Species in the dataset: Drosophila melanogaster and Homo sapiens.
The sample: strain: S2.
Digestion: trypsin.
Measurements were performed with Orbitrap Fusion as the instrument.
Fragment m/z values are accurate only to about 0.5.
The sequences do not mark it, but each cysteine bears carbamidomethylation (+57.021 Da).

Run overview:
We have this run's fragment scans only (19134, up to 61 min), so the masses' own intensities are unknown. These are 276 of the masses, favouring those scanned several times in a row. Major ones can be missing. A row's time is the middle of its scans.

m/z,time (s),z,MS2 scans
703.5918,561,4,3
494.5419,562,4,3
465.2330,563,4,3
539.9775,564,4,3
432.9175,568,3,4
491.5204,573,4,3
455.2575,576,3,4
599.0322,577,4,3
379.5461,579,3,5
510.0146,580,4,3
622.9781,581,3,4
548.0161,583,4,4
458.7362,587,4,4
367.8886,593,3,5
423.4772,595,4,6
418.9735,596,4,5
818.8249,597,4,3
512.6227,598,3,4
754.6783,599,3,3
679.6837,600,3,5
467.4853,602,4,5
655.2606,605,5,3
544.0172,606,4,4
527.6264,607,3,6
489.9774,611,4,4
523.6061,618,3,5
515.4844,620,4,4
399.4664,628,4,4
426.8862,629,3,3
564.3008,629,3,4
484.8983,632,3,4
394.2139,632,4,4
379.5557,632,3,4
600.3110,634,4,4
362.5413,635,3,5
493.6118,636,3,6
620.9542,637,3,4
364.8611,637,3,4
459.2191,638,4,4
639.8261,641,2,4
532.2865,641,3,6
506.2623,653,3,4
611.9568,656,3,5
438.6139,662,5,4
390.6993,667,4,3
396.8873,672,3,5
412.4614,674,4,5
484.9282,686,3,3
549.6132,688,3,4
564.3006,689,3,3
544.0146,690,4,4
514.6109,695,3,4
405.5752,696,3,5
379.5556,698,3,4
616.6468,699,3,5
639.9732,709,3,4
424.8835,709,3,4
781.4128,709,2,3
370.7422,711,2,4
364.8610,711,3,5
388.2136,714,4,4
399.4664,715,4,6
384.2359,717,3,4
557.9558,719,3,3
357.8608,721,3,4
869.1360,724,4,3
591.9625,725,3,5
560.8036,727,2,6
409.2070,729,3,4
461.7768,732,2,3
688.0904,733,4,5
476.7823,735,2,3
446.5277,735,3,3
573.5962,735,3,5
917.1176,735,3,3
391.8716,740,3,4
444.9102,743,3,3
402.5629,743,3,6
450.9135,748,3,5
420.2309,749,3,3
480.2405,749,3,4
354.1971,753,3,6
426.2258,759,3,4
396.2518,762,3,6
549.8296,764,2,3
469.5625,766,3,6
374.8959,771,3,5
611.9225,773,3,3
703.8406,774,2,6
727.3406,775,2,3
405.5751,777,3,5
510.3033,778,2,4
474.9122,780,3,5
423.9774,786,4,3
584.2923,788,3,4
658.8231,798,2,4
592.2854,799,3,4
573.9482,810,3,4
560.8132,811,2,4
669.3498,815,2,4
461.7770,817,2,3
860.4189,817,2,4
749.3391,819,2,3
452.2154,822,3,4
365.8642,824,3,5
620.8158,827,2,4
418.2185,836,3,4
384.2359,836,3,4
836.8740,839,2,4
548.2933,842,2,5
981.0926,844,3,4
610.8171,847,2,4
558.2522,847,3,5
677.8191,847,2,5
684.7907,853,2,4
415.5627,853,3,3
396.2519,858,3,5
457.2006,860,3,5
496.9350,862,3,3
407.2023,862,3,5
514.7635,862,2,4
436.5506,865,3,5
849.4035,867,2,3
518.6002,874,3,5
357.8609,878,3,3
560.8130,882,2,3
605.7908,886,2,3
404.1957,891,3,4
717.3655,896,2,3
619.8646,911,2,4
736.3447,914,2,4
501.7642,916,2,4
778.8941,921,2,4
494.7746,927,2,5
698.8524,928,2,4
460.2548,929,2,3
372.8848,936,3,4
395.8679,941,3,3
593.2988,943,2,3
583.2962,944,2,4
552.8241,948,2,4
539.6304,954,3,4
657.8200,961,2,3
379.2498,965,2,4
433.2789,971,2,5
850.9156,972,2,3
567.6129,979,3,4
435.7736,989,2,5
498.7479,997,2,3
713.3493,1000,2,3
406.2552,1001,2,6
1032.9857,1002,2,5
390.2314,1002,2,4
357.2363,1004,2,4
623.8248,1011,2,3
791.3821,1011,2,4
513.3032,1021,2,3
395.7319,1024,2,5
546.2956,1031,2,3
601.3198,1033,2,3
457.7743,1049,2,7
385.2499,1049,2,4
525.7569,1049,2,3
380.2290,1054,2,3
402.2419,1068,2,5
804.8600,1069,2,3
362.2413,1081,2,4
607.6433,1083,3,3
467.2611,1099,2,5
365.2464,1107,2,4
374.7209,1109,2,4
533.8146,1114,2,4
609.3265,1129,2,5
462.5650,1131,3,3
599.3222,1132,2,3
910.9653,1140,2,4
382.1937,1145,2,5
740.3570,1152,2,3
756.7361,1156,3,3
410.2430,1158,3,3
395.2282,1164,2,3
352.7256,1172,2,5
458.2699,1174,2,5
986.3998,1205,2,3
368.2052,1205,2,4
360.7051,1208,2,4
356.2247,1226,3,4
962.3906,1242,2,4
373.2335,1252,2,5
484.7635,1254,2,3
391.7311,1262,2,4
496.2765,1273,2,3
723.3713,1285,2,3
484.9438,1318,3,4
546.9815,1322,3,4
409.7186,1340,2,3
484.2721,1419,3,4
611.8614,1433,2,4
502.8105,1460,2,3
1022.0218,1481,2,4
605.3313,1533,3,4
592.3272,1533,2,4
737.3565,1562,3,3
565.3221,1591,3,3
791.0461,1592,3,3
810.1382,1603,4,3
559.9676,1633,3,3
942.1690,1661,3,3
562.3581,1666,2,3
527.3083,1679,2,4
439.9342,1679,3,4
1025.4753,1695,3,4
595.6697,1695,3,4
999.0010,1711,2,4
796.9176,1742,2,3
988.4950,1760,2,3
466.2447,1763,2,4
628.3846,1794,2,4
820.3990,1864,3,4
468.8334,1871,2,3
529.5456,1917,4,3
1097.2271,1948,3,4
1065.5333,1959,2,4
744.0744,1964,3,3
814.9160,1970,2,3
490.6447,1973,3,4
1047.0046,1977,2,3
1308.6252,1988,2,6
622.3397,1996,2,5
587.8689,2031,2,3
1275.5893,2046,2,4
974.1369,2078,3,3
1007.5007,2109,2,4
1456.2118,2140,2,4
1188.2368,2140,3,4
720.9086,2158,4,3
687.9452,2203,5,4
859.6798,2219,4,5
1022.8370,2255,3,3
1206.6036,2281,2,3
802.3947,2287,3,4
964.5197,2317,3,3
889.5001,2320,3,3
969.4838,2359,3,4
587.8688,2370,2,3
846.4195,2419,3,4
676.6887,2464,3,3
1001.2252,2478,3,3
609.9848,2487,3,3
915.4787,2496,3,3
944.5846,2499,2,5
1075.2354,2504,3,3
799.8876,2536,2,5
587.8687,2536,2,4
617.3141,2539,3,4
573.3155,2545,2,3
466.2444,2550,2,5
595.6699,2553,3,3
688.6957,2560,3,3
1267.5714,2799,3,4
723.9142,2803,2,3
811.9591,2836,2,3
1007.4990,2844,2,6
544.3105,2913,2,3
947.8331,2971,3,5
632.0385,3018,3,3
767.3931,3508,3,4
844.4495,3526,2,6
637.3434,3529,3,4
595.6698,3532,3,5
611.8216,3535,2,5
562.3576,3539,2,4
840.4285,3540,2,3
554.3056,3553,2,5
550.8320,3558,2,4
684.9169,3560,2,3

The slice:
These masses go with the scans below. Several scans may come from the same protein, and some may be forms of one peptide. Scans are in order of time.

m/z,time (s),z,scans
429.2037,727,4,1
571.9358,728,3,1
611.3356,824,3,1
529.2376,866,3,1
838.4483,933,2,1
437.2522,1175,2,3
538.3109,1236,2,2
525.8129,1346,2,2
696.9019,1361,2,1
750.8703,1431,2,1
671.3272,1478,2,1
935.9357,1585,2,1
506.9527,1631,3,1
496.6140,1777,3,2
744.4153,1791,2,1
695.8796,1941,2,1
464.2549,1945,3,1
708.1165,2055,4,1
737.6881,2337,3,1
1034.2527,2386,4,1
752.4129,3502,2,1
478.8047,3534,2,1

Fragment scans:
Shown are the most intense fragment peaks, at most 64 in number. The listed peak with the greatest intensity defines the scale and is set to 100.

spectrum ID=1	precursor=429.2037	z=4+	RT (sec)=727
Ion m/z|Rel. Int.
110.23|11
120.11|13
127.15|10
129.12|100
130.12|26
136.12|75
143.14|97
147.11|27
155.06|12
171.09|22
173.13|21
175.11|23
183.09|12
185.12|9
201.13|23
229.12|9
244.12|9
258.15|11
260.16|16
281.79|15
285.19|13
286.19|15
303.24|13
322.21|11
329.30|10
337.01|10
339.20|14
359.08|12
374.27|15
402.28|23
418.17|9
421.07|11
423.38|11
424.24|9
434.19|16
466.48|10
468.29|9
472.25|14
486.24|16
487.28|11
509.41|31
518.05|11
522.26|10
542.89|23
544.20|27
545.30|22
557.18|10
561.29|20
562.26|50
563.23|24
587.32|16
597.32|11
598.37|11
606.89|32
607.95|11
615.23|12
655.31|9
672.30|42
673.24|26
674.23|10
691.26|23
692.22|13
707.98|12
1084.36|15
Matched peaks: 147.11 y1, 303.24 y2, 402.28 y3, 562.26 y4, 281.79 y4²⁺, 691.26 y5, 1084.36 y8, 542.89 y8²⁺, 606.89 y9²⁺, 672.30 y10²⁺, 707.98 y11²⁺, 171.09 b2, 129.12 y1-H2O, 285.19 y2-H2O, 286.19 y2-NH3, 143.14 a2, 136.12 imm. Y, 563.23 y4 iso1, 692.22 y5 iso1
Plausible peptides:
#1 AVEAMKDDYECVRK 0.99

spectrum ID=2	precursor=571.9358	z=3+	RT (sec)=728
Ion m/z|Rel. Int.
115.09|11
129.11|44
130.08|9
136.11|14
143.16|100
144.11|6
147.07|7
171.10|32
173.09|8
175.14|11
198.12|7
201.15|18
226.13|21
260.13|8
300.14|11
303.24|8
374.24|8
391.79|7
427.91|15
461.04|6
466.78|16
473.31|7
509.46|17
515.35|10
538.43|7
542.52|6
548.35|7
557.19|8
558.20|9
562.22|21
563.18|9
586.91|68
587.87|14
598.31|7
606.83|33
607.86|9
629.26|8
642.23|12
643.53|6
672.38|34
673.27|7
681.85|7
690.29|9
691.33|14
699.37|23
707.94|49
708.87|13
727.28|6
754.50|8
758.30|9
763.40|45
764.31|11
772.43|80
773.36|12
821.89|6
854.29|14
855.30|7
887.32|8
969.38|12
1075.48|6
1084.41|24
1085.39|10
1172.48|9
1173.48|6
The same neutral mass as scan 1, at another charge and at about the same time. Shared peaks include that scan's y1, y2, y4, y5, y8, y9²⁺, y10²⁺ and y11²⁺.
Matched peaks: 147.07 y1, 303.24 y2, 562.22 y4, 691.33 y5, 854.29 y6, 427.91 y6²⁺, 969.38 y7, 1084.41 y8, 606.83 y9²⁺, 672.38 y10²⁺, 707.94 y11²⁺, 772.43 y12²⁺, 515.35 y12³⁺, 821.89 y13²⁺, 548.35 y13³⁺, 171.10 b2, 300.14 b3, 129.11 y1-H2O, 763.40 y12-H2O²⁺, 727.28 b7-H2O, 143.16 a2, 136.11 imm. Y, 563.18 y4 iso1, 855.30 y6 iso1, 1085.39 y8 iso1
Plausible peptides:
#1 AVEAMKDDYECVRK 0.99

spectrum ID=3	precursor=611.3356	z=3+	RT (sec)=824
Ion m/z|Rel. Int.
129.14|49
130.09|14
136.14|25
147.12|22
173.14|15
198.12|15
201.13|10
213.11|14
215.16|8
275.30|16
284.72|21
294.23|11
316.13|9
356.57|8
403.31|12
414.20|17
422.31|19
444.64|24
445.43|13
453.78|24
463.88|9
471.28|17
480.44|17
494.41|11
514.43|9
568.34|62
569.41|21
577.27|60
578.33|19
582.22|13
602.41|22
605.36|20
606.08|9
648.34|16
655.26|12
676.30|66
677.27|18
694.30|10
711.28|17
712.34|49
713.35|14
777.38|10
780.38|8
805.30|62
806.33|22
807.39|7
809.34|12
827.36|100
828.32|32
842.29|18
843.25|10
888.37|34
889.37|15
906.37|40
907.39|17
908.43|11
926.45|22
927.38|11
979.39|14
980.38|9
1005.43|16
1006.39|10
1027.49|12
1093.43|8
Matched peaks: 147.12 y1, 471.28 y4, 568.34 y5, 284.72 y5²⁺, 655.26 y6, 712.34 y7, 356.57 y7²⁺, 827.36 y8, 926.45 y9, 463.88 y9²⁺, 1027.49 y10, 514.43 y10²⁺, 577.27 b5, 676.30 b6, 805.30 b7, 403.31 b7²⁺, 906.37 b8, 453.78 b8²⁺, 1005.43 b9, 809.34 y8-H2O, 888.37 b8-H2O, 444.64 b8-H2O²⁺, 494.41 b9-H2O²⁺, 648.34 a6, 777.38 a7, 414.20 b4 or y8²⁺, 605.36 precursor-H2O³⁺, 136.14 imm. Y, 569.41 y5 iso1, 578.33 b5 iso1, 677.27 b6 iso1, 713.35 y7 iso1, 806.33 b7 iso1, 828.32 y8 iso1, 889.37 b8-H2O iso1, 907.39 b8 iso1, 927.38 y9 iso1, 1006.39 b9 iso1
Plausible peptides:
#1 RVGTYVETVDGSPPVKK 0.99

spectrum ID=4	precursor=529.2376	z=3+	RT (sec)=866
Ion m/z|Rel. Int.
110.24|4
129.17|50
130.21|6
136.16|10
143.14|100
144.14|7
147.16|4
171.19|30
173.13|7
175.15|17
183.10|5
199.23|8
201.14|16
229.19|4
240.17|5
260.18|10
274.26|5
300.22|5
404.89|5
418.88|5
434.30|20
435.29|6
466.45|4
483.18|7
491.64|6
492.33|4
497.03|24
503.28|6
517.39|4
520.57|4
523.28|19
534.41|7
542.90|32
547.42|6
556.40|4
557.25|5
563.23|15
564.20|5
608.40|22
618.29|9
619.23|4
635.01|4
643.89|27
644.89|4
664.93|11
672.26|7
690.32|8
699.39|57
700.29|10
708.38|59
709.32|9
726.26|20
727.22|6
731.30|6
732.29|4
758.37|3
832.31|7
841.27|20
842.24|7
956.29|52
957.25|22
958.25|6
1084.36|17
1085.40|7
Relative to scan 2, the neutral mass is about 128.09 Da lighter. Shared peaks include that scan's b2 and b3. Moved by the same mass: scan 2's y2 to 175.15 (y1 here), y4 to 434.30 (y3 here), y5 to 563.23 (y4 here), y6 to 726.26 (y5 here), y7 to 841.27 (y6 here).
Matched peaks: 175.15 y1, 274.26 y2, 434.30 y3, 563.23 y4, 726.26 y5, 841.27 y6, 956.29 y7, 1084.36 y8, 542.90 y8²⁺, 608.40 y9²⁺, 643.89 y10²⁺, 708.38 y11²⁺, 171.19 b2, 300.22 b3, 699.39 y11-H2O²⁺, 143.14 a2, 523.28 precursor-H2O³⁺, 136.16 imm. Y, 435.29 y3 iso1, 564.20 y4 iso1, 727.22 y5 iso1, 842.24 y6 iso1, 957.25 y7 iso1, 1085.40 y8 iso1
Plausible peptides:
#1 AVEAMKDDYECVR 0.99

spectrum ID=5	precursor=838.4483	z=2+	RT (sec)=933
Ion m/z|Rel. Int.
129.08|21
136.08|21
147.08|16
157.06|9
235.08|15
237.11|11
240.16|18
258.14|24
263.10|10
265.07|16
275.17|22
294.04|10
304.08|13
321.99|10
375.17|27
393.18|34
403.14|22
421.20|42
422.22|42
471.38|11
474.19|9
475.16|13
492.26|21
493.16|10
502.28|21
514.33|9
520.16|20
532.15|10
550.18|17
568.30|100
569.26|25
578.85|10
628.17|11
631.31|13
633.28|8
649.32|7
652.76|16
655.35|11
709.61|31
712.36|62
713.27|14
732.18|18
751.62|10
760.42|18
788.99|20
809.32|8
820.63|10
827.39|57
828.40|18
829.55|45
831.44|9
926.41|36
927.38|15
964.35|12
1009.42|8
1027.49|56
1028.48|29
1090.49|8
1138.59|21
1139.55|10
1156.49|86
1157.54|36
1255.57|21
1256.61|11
Against scan 3, this peptide measures about 156.10 Da lighter. Shared peaks include scan 3's y4, y5, y6, y7, y8, y9, y10 and y10²⁺. Moved by the same mass: scan 3's b5 to 421.20 (b4 here), b6 to 520.16 (b5 here), b7 to 649.32 (b6 here).
Matched peaks: 147.08 y1, 275.17 y2, 471.38 y4, 568.30 y5, 655.35 y6, 712.36 y7, 827.39 y8, 926.41 y9, 1027.49 y10, 514.33 y10²⁺, 1156.49 y11, 578.85 y11²⁺, 1255.57 y12, 709.61 y13²⁺, 760.42 y14²⁺, 788.99 y15²⁺, 157.06 b2, 421.20 b4, 520.16 b5, 649.32 b6, 964.35 b9, 809.32 y8-H2O, 403.14 b4-H2O, 502.28 b5-H2O, 631.31 b6-H2O, 831.44 b8-H2O, 1090.49 b11-H2O, 393.18 a4, 492.26 a5, 129.08 a2 or y1-H2O, 258.14 b3 or y2-NH3, 829.55 precursor-H2O²⁺, 136.08 imm. Y, 569.26 y5 iso1, 713.27 y7 iso1, 828.40 y8 iso1, 927.38 y9 iso1, 1028.48 y10 iso1, 1157.54 y11 iso1, 1256.61 y12 iso1
Plausible peptides:
#1 VGTYVETVDGSPPVKK 0.99

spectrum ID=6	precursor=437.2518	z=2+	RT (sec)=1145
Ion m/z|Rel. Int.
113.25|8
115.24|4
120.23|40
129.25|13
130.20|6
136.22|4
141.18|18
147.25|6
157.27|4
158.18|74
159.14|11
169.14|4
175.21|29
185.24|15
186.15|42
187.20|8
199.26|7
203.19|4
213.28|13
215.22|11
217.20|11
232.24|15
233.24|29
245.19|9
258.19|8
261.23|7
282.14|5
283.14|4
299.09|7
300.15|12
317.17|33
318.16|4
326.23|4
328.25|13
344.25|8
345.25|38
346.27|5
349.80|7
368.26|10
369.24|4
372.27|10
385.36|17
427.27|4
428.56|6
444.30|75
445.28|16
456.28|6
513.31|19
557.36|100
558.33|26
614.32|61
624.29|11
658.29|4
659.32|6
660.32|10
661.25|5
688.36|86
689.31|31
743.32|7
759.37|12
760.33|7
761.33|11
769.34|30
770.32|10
Matched peaks: 175.21 y1, 232.24 y2, 345.25 y3, 444.30 y4, 557.36 y5, 688.36 y6, 759.37 y7, 186.15 b2, 317.17 b3, 215.22 y2-NH3, 328.25 y3-NH3, 427.27 y4-NH3, 169.14 b2-NH3, 299.09 b3-H2O, 300.15 b3-NH3, 624.29 b6-H2O, 158.18 a2, 445.28 y4 iso1, 558.33 y5 iso1, 689.31 y6 iso1, 760.33 y7 iso1
Plausible peptides:
#1 NAMLVIGR 0.99

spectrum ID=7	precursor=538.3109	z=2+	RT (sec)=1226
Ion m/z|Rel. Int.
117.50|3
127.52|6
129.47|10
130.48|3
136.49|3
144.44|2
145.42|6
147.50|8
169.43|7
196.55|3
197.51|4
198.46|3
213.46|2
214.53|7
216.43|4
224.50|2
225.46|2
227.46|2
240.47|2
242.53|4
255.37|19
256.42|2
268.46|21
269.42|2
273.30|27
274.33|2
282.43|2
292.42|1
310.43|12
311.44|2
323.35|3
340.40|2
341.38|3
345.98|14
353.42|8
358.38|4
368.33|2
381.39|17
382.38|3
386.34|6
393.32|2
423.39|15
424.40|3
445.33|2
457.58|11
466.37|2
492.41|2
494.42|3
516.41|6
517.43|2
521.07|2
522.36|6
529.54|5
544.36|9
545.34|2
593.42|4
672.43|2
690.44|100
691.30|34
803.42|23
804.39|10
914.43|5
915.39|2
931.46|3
Matched peaks: 310.43 y2, 423.39 y3, 522.36 y4, 593.42 y5, 690.44 y6, 345.98 y6²⁺, 803.42 y7, 273.30 b3, 386.34 b4, 255.37 b3-H2O, 368.33 b4-H2O, 358.38 a4, 529.54 precursor-H2O²⁺, 424.40 y3 iso1, 691.30 y6 iso1, 804.39 y7 iso1
Plausible peptides:
#1 GSQLPAVLYK 0.99

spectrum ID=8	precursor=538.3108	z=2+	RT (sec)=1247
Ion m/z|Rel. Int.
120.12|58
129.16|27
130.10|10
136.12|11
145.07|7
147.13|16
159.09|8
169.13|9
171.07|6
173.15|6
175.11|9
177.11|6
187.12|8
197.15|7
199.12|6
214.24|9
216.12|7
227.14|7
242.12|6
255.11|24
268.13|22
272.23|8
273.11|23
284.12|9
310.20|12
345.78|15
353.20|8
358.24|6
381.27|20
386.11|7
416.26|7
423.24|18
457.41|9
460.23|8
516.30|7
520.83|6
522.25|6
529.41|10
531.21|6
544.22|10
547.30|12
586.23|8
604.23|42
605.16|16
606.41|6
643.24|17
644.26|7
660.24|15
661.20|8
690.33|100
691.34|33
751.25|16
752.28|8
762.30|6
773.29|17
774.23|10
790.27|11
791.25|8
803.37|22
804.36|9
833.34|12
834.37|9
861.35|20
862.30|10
Same precursor as scan 7 and at about the same time. Shared peaks include that scan's b3, b4, y2, y3, y4, y6, y6²⁺ and y7.
Matched peaks: 147.13 y1, 310.20 y2, 423.24 y3, 522.25 y4, 690.33 y6, 345.78 y6²⁺, 803.37 y7, 145.07 b2, 273.11 b3, 386.11 b4, 129.16 y1-H2O, 255.11 b3-H2O, 358.24 a4, 529.41 precursor-H2O²⁺, 136.12 imm. Y, 691.34 y6 iso1, 804.36 y7 iso1
Plausible peptides:
#1 GSQLPAVLYK 0.99

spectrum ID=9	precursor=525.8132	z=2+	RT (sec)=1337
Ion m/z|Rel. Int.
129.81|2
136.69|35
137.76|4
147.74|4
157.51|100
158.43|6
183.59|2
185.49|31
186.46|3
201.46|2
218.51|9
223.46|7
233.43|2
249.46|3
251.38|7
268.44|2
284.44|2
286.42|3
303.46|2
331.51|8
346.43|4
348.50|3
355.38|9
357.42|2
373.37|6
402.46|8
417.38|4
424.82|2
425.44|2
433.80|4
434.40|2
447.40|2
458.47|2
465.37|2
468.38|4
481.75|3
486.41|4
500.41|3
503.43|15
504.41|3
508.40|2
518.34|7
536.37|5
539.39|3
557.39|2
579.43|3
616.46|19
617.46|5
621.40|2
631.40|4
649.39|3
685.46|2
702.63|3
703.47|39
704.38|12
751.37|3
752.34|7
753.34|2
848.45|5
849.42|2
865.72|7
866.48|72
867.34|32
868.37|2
Matched peaks: 218.51 y2, 331.51 y3, 402.46 y4, 503.43 y5, 616.46 y6, 703.47 y7, 866.48 y8, 185.49 b2, 348.50 b3, 649.39 b6, 486.41 y5-NH3, 685.46 y7-H2O, 417.38 b4-H2O, 631.40 b6-H2O, 702.63 b7-H2O, 157.51 a2, 504.41 y5 iso1, 617.46 y6 iso1, 704.38 y7 iso1, 867.34 y8 iso1
Plausible peptides:
#1 AIYSLTAIAK 0.99

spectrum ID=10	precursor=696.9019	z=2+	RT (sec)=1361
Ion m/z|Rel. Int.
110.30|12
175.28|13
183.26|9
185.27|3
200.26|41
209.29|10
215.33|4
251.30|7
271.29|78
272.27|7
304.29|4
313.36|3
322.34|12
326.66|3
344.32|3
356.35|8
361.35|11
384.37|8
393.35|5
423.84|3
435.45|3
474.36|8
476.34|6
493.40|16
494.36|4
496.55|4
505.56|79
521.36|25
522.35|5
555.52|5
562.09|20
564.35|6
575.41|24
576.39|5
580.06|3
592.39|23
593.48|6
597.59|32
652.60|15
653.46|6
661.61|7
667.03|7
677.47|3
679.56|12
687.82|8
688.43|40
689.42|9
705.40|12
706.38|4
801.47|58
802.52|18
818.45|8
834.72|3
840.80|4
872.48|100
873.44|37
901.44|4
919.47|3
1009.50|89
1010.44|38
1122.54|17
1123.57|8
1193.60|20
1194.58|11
Matched peaks: 175.28 y1, 304.29 y2, 361.35 y3, 474.36 y4, 575.41 y5, 688.43 y6, 801.47 y7, 872.48 y8, 1009.50 y9, 505.56 y9²⁺, 1122.54 y10, 562.09 y10²⁺, 1193.60 y11, 597.59 y11²⁺, 661.61 y12²⁺, 200.26 b2, 271.29 b3, 384.37 b4, 521.36 b5, 592.39 b6, 705.40 b7, 818.45 b8, 919.47 b9, 652.60 y12-H2O²⁺, 183.26 b2-NH3, 901.44 b9-H2O, 356.35 a4, 493.40 a5, 564.35 a6, 677.47 a7, 110.30 imm. H, 522.35 b5 iso1, 576.39 y5 iso1, 593.48 b6 iso1, 689.42 y6 iso1, 706.38 b7 iso1, 802.52 y7 iso1, 873.44 y8 iso1, 1010.44 y9 iso1, 1123.57 y10 iso1, 1194.58 y11 iso1
Plausible peptides:
#1 AQALHALLTLGER 0.99

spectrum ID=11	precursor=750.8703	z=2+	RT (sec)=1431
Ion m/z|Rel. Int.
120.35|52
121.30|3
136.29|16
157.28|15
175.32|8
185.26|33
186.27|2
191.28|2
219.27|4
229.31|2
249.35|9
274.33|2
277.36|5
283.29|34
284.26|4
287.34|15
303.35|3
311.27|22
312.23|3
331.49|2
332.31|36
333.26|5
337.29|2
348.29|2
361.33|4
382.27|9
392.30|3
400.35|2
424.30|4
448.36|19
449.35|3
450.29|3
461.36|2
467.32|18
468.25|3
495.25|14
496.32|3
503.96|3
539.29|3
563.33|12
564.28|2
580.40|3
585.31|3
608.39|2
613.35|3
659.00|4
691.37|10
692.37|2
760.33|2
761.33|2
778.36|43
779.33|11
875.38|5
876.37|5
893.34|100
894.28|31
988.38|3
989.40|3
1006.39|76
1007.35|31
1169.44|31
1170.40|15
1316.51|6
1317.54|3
Matched peaks: 175.32 y1, 274.33 y2, 361.33 y3, 448.36 y4, 563.33 y5, 691.37 y6, 778.36 y7, 893.34 y8, 1006.39 y9, 503.96 y9²⁺, 1169.44 y10, 585.31 y10²⁺, 1316.51 y11, 659.00 y11²⁺, 185.26 b2, 332.31 b3, 495.25 b4, 608.39 b5, 760.33 y7-H2O, 875.38 y8-H2O, 876.37 y8-NH3, 988.38 y9-H2O, 989.40 y9-NH3, 157.28 a2, 467.32 a4, 580.40 a5, 120.35 imm. F, 136.29 imm. Y, 449.35 y4 iso1, 496.32 b4 iso1, 564.28 y5 iso1, 692.37 y6 iso1, 779.33 y7 iso1, 894.28 y8 iso1, 1007.35 y9 iso1, 1170.40 y10 iso1, 1317.54 y11 iso1
Plausible peptides:
#1 LAFYIDSQDSSVR 0.99

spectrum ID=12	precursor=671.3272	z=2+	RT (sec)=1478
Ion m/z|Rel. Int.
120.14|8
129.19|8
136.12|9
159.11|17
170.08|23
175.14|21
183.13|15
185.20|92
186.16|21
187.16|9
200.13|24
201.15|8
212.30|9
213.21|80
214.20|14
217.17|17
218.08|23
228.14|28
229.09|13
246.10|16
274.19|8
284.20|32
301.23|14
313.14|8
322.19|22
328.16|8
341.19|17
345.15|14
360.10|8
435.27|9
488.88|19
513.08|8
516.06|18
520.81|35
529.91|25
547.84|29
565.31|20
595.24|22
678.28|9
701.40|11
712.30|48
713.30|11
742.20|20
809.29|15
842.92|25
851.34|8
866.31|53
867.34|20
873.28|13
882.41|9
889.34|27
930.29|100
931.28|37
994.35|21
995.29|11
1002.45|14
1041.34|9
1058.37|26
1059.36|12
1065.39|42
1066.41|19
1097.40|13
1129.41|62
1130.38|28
Matched peaks: 175.14 y1, 322.19 y2, 435.27 y3, 595.24 y4, 742.20 y5, 873.28 y6, 930.29 y7, 1058.37 y8, 529.91 y8²⁺, 1129.41 y9, 565.31 y9²⁺, 213.21 b2, 284.20 b3, 889.34 b8-H2O, 1002.45 b9-H2O, 185.20 a2, 120.14 imm. F, 931.28 y7 iso1, 1059.36 y8 iso1, 1130.38 y9 iso1
Plausible peptides:
#1 VLAQGMM[Oxidation]CLFR 0.90
#2 VLAQGM[Oxidation]MCLFR 0.05
Positional isomers that this scan does not fully resolve.

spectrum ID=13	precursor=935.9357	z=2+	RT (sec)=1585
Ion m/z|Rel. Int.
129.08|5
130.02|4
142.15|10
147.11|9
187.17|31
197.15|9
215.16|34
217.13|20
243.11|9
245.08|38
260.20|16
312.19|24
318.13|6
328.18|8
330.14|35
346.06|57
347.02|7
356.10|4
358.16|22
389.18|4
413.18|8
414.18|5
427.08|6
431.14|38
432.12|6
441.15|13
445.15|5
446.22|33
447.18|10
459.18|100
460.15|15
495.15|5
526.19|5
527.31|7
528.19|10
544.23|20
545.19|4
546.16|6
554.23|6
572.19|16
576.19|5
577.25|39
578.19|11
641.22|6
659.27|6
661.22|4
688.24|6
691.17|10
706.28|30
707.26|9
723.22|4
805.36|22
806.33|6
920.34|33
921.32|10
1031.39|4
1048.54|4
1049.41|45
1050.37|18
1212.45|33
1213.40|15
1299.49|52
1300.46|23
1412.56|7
Matched peaks: 147.11 y1, 260.20 y2, 389.18 y3, 446.22 y4, 577.25 y5, 706.28 y6, 805.36 y7, 920.34 y8, 1049.41 y9, 1212.45 y10, 1299.49 y11, 1412.56 y12, 215.16 b2, 330.14 b3, 459.18 b4, 572.19 b5, 659.27 b6, 129.08 y1-H2O, 243.11 y2-NH3, 688.24 y6-H2O, 1031.39 y9-H2O, 197.15 b2-H2O, 312.19 b3-H2O, 441.15 b4-H2O, 554.23 b5-H2O, 1048.54 b9-H2O, 187.17 a2, 431.14 a4, 544.23 a5, 447.18 y4 iso1, 460.15 b4 iso1, 578.19 y5 iso1, 707.26 y6 iso1, 806.33 y7 iso1, 921.32 y8 iso1, 1050.37 y9 iso1, 1213.40 y10 iso1, 1300.46 y11 iso1
Plausible peptides:
#1 ITDEISYEDVEMGELK 0.99

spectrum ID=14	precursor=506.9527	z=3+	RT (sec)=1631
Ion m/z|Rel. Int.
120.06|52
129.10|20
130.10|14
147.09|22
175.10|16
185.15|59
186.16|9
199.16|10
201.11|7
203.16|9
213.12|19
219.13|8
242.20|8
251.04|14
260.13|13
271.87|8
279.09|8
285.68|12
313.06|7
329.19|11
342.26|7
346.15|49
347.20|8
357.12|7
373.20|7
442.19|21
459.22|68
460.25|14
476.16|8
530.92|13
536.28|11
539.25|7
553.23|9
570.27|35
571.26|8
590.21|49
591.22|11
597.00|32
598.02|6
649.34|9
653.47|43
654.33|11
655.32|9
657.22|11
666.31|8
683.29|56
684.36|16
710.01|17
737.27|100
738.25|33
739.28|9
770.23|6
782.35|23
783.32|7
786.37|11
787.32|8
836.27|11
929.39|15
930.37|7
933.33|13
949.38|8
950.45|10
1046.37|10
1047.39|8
Matched peaks: 175.10 y1, 346.15 y3, 459.22 y4, 590.21 y5, 737.27 y6, 836.27 y7, 949.38 y8, 539.25 y9²⁺, 329.19 b3, 442.19 b4, 570.27 b5, 285.68 b5²⁺, 683.29 b6, 342.26 b6²⁺, 782.35 b7, 929.39 b8, 530.92 b9²⁺, 553.23 b5-NH3, 666.31 b6-NH3, 120.06 imm. F, 460.25 y4 iso1, 571.26 b5 iso1, 591.22 y5 iso1, 684.36 b6 iso1, 738.25 y6 iso1, 783.32 b7 iso1, 930.37 b8 iso1
Plausible peptides:
#1 KEALQLVFMLGNR 0.99

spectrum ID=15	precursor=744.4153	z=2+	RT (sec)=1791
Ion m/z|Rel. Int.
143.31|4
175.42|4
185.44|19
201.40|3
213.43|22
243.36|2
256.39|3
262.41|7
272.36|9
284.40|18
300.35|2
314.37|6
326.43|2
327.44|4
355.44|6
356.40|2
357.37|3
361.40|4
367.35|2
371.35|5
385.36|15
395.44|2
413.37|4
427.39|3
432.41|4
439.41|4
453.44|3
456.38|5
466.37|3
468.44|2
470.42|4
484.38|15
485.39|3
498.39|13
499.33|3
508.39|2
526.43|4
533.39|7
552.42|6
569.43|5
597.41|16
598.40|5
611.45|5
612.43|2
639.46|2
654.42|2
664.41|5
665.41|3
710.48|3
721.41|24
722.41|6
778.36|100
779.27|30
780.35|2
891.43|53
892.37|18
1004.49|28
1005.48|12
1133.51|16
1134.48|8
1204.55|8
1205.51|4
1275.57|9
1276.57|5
Matched peaks: 432.41 y4, 533.39 y5, 664.41 y6, 721.41 y7, 778.36 y8, 891.43 y9, 1004.49 y10, 1133.51 y11, 1204.55 y12, 1275.57 y13, 213.43 b2, 284.40 b3, 355.44 b4, 484.38 b5, 597.41 b6, 710.48 b7, 466.37 b5-H2O, 185.44 a2, 256.39 a3, 456.38 a5, 569.43 a6, 356.40 b4 iso1, 485.39 b5 iso1, 598.40 b6 iso1, 665.41 y6 iso1, 722.41 y7 iso1, 779.27 y8 iso1, 892.37 y9 iso1, 1005.48 y10 iso1, 1134.48 y11 iso1, 1205.51 y12 iso1, 1276.57 y13 iso1
Plausible peptides:
#1 VLAAELLGGMTAVSR 0.99

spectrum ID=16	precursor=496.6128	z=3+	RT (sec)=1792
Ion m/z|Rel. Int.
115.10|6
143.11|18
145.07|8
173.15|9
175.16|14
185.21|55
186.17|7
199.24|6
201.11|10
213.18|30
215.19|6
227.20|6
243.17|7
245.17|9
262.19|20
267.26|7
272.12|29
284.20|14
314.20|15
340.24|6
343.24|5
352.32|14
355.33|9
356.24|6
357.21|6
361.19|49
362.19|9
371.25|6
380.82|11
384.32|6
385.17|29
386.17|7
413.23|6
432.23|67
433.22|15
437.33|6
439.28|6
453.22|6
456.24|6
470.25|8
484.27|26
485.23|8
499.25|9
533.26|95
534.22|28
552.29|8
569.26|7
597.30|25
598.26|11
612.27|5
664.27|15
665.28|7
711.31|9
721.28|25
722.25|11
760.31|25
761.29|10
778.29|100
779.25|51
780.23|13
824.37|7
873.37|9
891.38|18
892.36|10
The same neutral mass as scan 15, at another charge and at about the same time. The peaks in common include scan 15's b5, b6, y4, y5, y6, y7, y8 and y9.
Matched peaks: 175.16 y1, 262.19 y2, 361.19 y3, 432.23 y4, 533.26 y5, 664.27 y6, 721.28 y7, 778.29 y8, 891.38 y9, 213.18 b2, 284.20 b3, 355.33 b4, 484.27 b5, 597.30 b6, 384.32 b8²⁺, 824.37 b9, 343.24 y3-H2O, 352.32 y7-H2O²⁺, 760.31 y8-H2O, 380.82 y8-H2O²⁺, 437.33 y9-H2O²⁺, 185.21 a2, 456.24 a5, 362.19 y3 iso1, 433.22 y4 iso1, 485.23 b5 iso1, 534.22 y5 iso1, 598.26 b6 iso1, 665.28 y6 iso1, 722.25 y7 iso1, 761.29 y8-H2O iso1, 779.25 y8 iso1, 892.36 y9 iso1
Plausible peptides:
#1 VLAAELLGGMTAVSR 0.99

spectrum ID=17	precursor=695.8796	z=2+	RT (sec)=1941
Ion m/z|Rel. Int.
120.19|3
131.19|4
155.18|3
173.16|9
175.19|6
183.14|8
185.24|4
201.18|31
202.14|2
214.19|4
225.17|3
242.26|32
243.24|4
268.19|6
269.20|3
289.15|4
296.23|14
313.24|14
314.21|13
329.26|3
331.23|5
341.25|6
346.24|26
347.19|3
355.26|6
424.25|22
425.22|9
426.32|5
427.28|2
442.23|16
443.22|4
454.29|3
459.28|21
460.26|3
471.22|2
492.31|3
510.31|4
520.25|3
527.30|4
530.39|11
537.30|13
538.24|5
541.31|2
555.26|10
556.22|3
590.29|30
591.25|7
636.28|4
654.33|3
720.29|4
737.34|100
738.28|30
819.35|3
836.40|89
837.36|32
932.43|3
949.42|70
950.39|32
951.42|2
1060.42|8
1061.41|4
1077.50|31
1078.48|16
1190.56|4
Compared with scan 14, this peptide measures about 128.09 Da lighter. The peaks in common include that scan's y1, y3, y4, y5, y6, y7 and y8. Moved by the same mass: that scan's b3 to 201.18 (b2 here), b5 to 442.23 (b4 here), b6 to 555.26 (b5 here), b7 to 654.33 (b6 here).
Matched peaks: 175.19 y1, 289.15 y2, 346.24 y3, 459.28 y4, 590.29 y5, 737.34 y6, 836.40 y7, 949.42 y8, 1077.50 y9, 1190.56 y10, 201.18 b2, 442.23 b4, 555.26 b5, 654.33 b6, 932.43 b8, 720.29 y6-NH3, 819.35 y7-NH3, 183.14 b2-H2O, 296.23 b3-H2O, 424.25 b4-H2O, 537.30 b5-H2O, 636.28 b6-H2O, 173.16 a2, 527.30 a5, 120.19 imm. F, 443.22 b4 iso1, 460.26 y4 iso1, 556.22 b5 iso1, 591.25 y5 iso1, 738.28 y6 iso1, 837.36 y7 iso1, 950.39 y8 iso1, 1078.48 y9 iso1
Plausible peptides:
#1 EALQLVFMLGNR 0.99

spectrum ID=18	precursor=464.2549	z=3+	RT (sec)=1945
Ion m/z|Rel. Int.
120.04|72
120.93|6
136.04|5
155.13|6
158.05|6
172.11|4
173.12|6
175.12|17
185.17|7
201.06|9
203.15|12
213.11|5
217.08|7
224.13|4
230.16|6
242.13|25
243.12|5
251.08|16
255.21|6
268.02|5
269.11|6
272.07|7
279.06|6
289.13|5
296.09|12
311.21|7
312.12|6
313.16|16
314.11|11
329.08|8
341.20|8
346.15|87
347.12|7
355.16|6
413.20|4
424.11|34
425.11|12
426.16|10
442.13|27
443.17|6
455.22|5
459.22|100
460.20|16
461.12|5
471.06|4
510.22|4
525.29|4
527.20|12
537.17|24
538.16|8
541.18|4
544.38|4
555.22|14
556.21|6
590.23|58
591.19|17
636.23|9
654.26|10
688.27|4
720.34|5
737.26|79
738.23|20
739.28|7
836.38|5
Same neutral mass as scan 17, in a different charge state and at about the same time. Shared peaks include that scan's b6, y1, y2, y3, y4, y5, y6 and y7.
Matched peaks: 175.12 y1, 289.13 y2, 346.15 y3, 459.22 y4, 590.23 y5, 737.26 y6, 836.38 y7, 201.06 b2, 442.13 b4, 555.22 b5, 654.26 b6, 272.07 y2-NH3, 329.08 y3-NH3, 296.09 b3-H2O, 424.11 b4-H2O, 537.17 b5-H2O, 173.12 a2, 120.04 imm. F, 443.17 b4 iso1, 460.20 y4 iso1, 538.16 b5-H2O iso1, 556.21 b5 iso1, 591.19 y5 iso1, 738.23 y6 iso1
Plausible peptides:
#1 EALQLVFMLGNR 0.99

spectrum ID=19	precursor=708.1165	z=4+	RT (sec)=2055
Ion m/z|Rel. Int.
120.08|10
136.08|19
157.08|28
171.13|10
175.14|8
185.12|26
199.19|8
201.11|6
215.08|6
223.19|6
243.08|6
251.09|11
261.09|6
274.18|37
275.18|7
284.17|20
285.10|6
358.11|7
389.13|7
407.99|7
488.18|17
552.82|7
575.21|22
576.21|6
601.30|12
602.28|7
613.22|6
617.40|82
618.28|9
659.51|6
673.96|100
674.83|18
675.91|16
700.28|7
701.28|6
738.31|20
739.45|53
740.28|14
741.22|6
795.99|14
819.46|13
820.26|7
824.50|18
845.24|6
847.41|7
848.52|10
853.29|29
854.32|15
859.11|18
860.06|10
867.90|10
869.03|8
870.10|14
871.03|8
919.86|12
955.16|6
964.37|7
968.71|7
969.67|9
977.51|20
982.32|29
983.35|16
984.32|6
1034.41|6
Matched peaks: 175.14 y1, 274.18 y2, 389.13 y3, 488.18 y4, 575.21 y5, 738.31 y6, 853.29 y7, 982.32 y8, 919.86 y16²⁺, 251.09 b2, 552.82 b9²⁺, 617.40 b10²⁺, 673.96 b11²⁺, 739.45 b12²⁺, 795.99 b13²⁺, 824.50 b14²⁺, 867.90 b15²⁺, 157.08 y1-H2O, 964.37 y8-H2O, 601.30 b5-H2O, 859.11 b15-H2O²⁺, 136.08 imm. Y, 576.21 y5 iso1, 854.32 y7 iso1, 983.35 y8 iso1
Plausible peptides:
#1 HIVLREDQLEIMLGSLEDYSVDVR 0.99

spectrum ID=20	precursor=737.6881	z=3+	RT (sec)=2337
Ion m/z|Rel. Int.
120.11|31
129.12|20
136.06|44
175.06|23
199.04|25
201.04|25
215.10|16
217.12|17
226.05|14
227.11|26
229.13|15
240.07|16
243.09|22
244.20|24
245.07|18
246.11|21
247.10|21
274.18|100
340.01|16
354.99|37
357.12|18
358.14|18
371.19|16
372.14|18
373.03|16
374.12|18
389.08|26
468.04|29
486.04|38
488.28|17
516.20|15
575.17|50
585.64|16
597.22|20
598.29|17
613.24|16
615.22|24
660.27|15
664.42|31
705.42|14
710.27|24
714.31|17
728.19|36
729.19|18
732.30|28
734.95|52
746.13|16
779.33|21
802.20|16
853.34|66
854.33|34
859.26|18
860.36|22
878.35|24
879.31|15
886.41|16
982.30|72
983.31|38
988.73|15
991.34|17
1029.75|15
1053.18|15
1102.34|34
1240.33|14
Relative to scan 19, the neutral mass is about 618.39 Da lighter. Recurring here: that scan's y1, y2, y3, y4, y5, y7 and y8.
Matched peaks: 175.06 y1, 274.18 y2, 389.08 y3, 488.28 y4, 575.17 y5, 853.34 y7, 982.30 y8, 486.04 b4, 728.19 b6, 859.26 b7, 371.19 y3-H2O, 372.14 y3-NH3, 354.99 b3-H2O, 468.04 b4-H2O, 597.22 b5-H2O, 710.27 b6-H2O, 615.22 b5 or b11²⁺, 136.06 imm. Y, 729.19 b6 iso1, 854.33 y7 iso1, 983.31 y8 iso1
Plausible peptides:
#1 EDQLEIMLGSLEDYSVDVR 0.99

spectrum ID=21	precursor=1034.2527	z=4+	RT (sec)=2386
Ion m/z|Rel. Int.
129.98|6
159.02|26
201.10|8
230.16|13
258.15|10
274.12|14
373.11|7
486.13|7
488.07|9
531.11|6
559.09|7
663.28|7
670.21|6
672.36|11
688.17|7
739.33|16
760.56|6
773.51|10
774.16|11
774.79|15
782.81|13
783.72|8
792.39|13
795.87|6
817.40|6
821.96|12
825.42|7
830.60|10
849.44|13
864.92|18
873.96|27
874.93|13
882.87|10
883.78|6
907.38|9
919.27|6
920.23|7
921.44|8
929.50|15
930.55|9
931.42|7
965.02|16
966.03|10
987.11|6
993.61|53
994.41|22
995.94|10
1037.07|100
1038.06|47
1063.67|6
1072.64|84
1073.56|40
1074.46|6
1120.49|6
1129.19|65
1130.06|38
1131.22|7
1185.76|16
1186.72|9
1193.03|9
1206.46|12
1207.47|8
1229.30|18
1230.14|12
Matched peaks: 274.12 y2, 663.28 y5, 792.39 y6, 907.38 y7, 1206.46 y10, 672.36 y11²⁺, 849.44 y15²⁺, 965.02 y17²⁺, 993.61 y18²⁺, 1037.07 y19²⁺, 1072.64 y20²⁺, 1129.19 y21²⁺, 1185.76 y22²⁺, 1229.30 y23²⁺, 258.15 b2, 373.11 b3, 488.07 b4, 559.09 b5, 739.33 b13²⁺, 782.81 b14²⁺, 882.87 b16²⁺, 1063.67 y20-H2O²⁺, 230.16 a2, 531.11 a5, 929.50 y16²⁺ or y26³⁺, 995.94 b18²⁺ or b29³⁺, 159.02 imm. W, 1207.47 y10 iso1
Plausible peptides:
#1 WADDAPQEHLDAQSISIIASGACGALIHGLEDEFLEVR 0.99

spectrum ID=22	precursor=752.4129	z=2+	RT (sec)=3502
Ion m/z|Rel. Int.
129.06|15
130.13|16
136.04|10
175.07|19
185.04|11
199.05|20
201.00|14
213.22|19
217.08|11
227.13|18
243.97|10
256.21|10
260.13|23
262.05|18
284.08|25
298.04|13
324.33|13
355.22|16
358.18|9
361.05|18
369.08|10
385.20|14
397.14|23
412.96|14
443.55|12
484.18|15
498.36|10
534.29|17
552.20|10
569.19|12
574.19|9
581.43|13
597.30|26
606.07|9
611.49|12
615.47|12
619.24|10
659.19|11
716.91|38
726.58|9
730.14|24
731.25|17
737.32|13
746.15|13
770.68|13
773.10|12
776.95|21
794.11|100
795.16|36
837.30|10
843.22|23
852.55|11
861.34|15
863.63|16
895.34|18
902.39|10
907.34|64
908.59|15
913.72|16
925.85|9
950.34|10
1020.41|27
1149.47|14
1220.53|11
Compared with scan 16, the neutral mass is about 15.99 Da heavier. Recurring here: scan 16's b3, b4, b5, b6, y1, y2 and y3. Shifted by that mass: scan 16's y7 to 737.32, y8 to 794.11, y9 to 907.34.
Matched peaks: 175.07 y1, 262.05 y2, 361.05 y3, 737.32 y7, 369.08 y7²⁺, 794.11 y8, 907.34 y9, 1020.41 y10, 1149.47 y11, 1220.53 y12, 284.08 b3, 355.22 b4, 484.18 b5, 597.30 b6, 185.04 a2, 569.19 a6, 795.16 y8 iso1
Plausible peptides:
#1 VLAAELLGGM[Oxidation]TAVSR 0.99

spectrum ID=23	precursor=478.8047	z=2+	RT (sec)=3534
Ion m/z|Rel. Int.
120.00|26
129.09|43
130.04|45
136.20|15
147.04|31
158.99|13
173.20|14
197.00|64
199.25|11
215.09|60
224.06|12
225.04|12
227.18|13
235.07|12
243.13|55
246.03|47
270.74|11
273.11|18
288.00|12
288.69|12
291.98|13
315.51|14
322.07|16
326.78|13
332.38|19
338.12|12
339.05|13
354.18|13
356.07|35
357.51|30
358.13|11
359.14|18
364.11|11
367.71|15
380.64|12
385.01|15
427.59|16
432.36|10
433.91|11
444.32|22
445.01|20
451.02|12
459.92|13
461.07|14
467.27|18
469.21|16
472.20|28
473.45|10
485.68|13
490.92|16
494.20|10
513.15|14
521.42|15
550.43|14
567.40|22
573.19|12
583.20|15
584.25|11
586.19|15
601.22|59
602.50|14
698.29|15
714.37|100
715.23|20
Matched peaks: 147.04 y1, 246.03 y2, 359.14 y3, 472.20 y4, 601.22 y5, 714.37 y6, 243.13 b2, 356.07 b3, 338.12 b3-H2O, 215.09 a2, 715.23 y6 iso1
Plausible peptides:
#1 ELLELLVK 0.99

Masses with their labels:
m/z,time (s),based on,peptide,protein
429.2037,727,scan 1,AVEAMKDDYECVRK,IntS4
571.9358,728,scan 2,AVEAMKDDYECVRK,IntS4
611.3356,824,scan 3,RVGTYVETVDGSPPVKK,IntS4
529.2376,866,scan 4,AVEAMKDDYECVR,IntS4
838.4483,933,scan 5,VGTYVETVDGSPPVKK,IntS4
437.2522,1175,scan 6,NAMLVIGR,IntS4
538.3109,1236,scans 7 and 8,GSQLPAVLYK,IntS4
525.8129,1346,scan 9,AIYSLTAIAK,IntS4
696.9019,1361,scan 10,AQALHALLTLGER,IntS4
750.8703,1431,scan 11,LAFYIDSQDSSVR,IntS4
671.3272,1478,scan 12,VLAQGMM[Oxidation]CLFR (site uncertain),IntS4
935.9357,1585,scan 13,ITDEISYEDVEMGELK,IntS4
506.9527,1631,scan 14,KEALQLVFMLGNR,IntS4
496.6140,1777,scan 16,VLAAELLGGMTAVSR,IntS4
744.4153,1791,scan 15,VLAAELLGGMTAVSR,IntS4
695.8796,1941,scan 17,EALQLVFMLGNR,IntS4
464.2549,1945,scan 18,EALQLVFMLGNR,IntS4
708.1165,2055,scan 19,HIVLREDQLEIMLGSLEDYSVDVR,IntS4
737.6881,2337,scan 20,EDQLEIMLGSLEDYSVDVR,IntS4
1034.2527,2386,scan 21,WADDAPQEHLDAQSISIIASGACGALIHGLEDEFLEVR,IntS4
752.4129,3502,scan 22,VLAAELLGGM[Oxidation]TAVSR,IntS4
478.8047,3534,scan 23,ELLELLVK,IntS4

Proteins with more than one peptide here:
- Scans 1, 2, 3, 4, 5, 6, 7, 8, 9, 10, 11, 12, 13, 14, 15, 16, 17, 18, 19, 20, 21, 22 and 23: 18 peptides of Integrator complex subunit 4 (IntS4, Q9W3E1). These scans cover residues 8-24, 106-129, 190-200, 235-242, 257-292, 294-319, 357-371, 411-448 and 488-521 of its 1022 residues.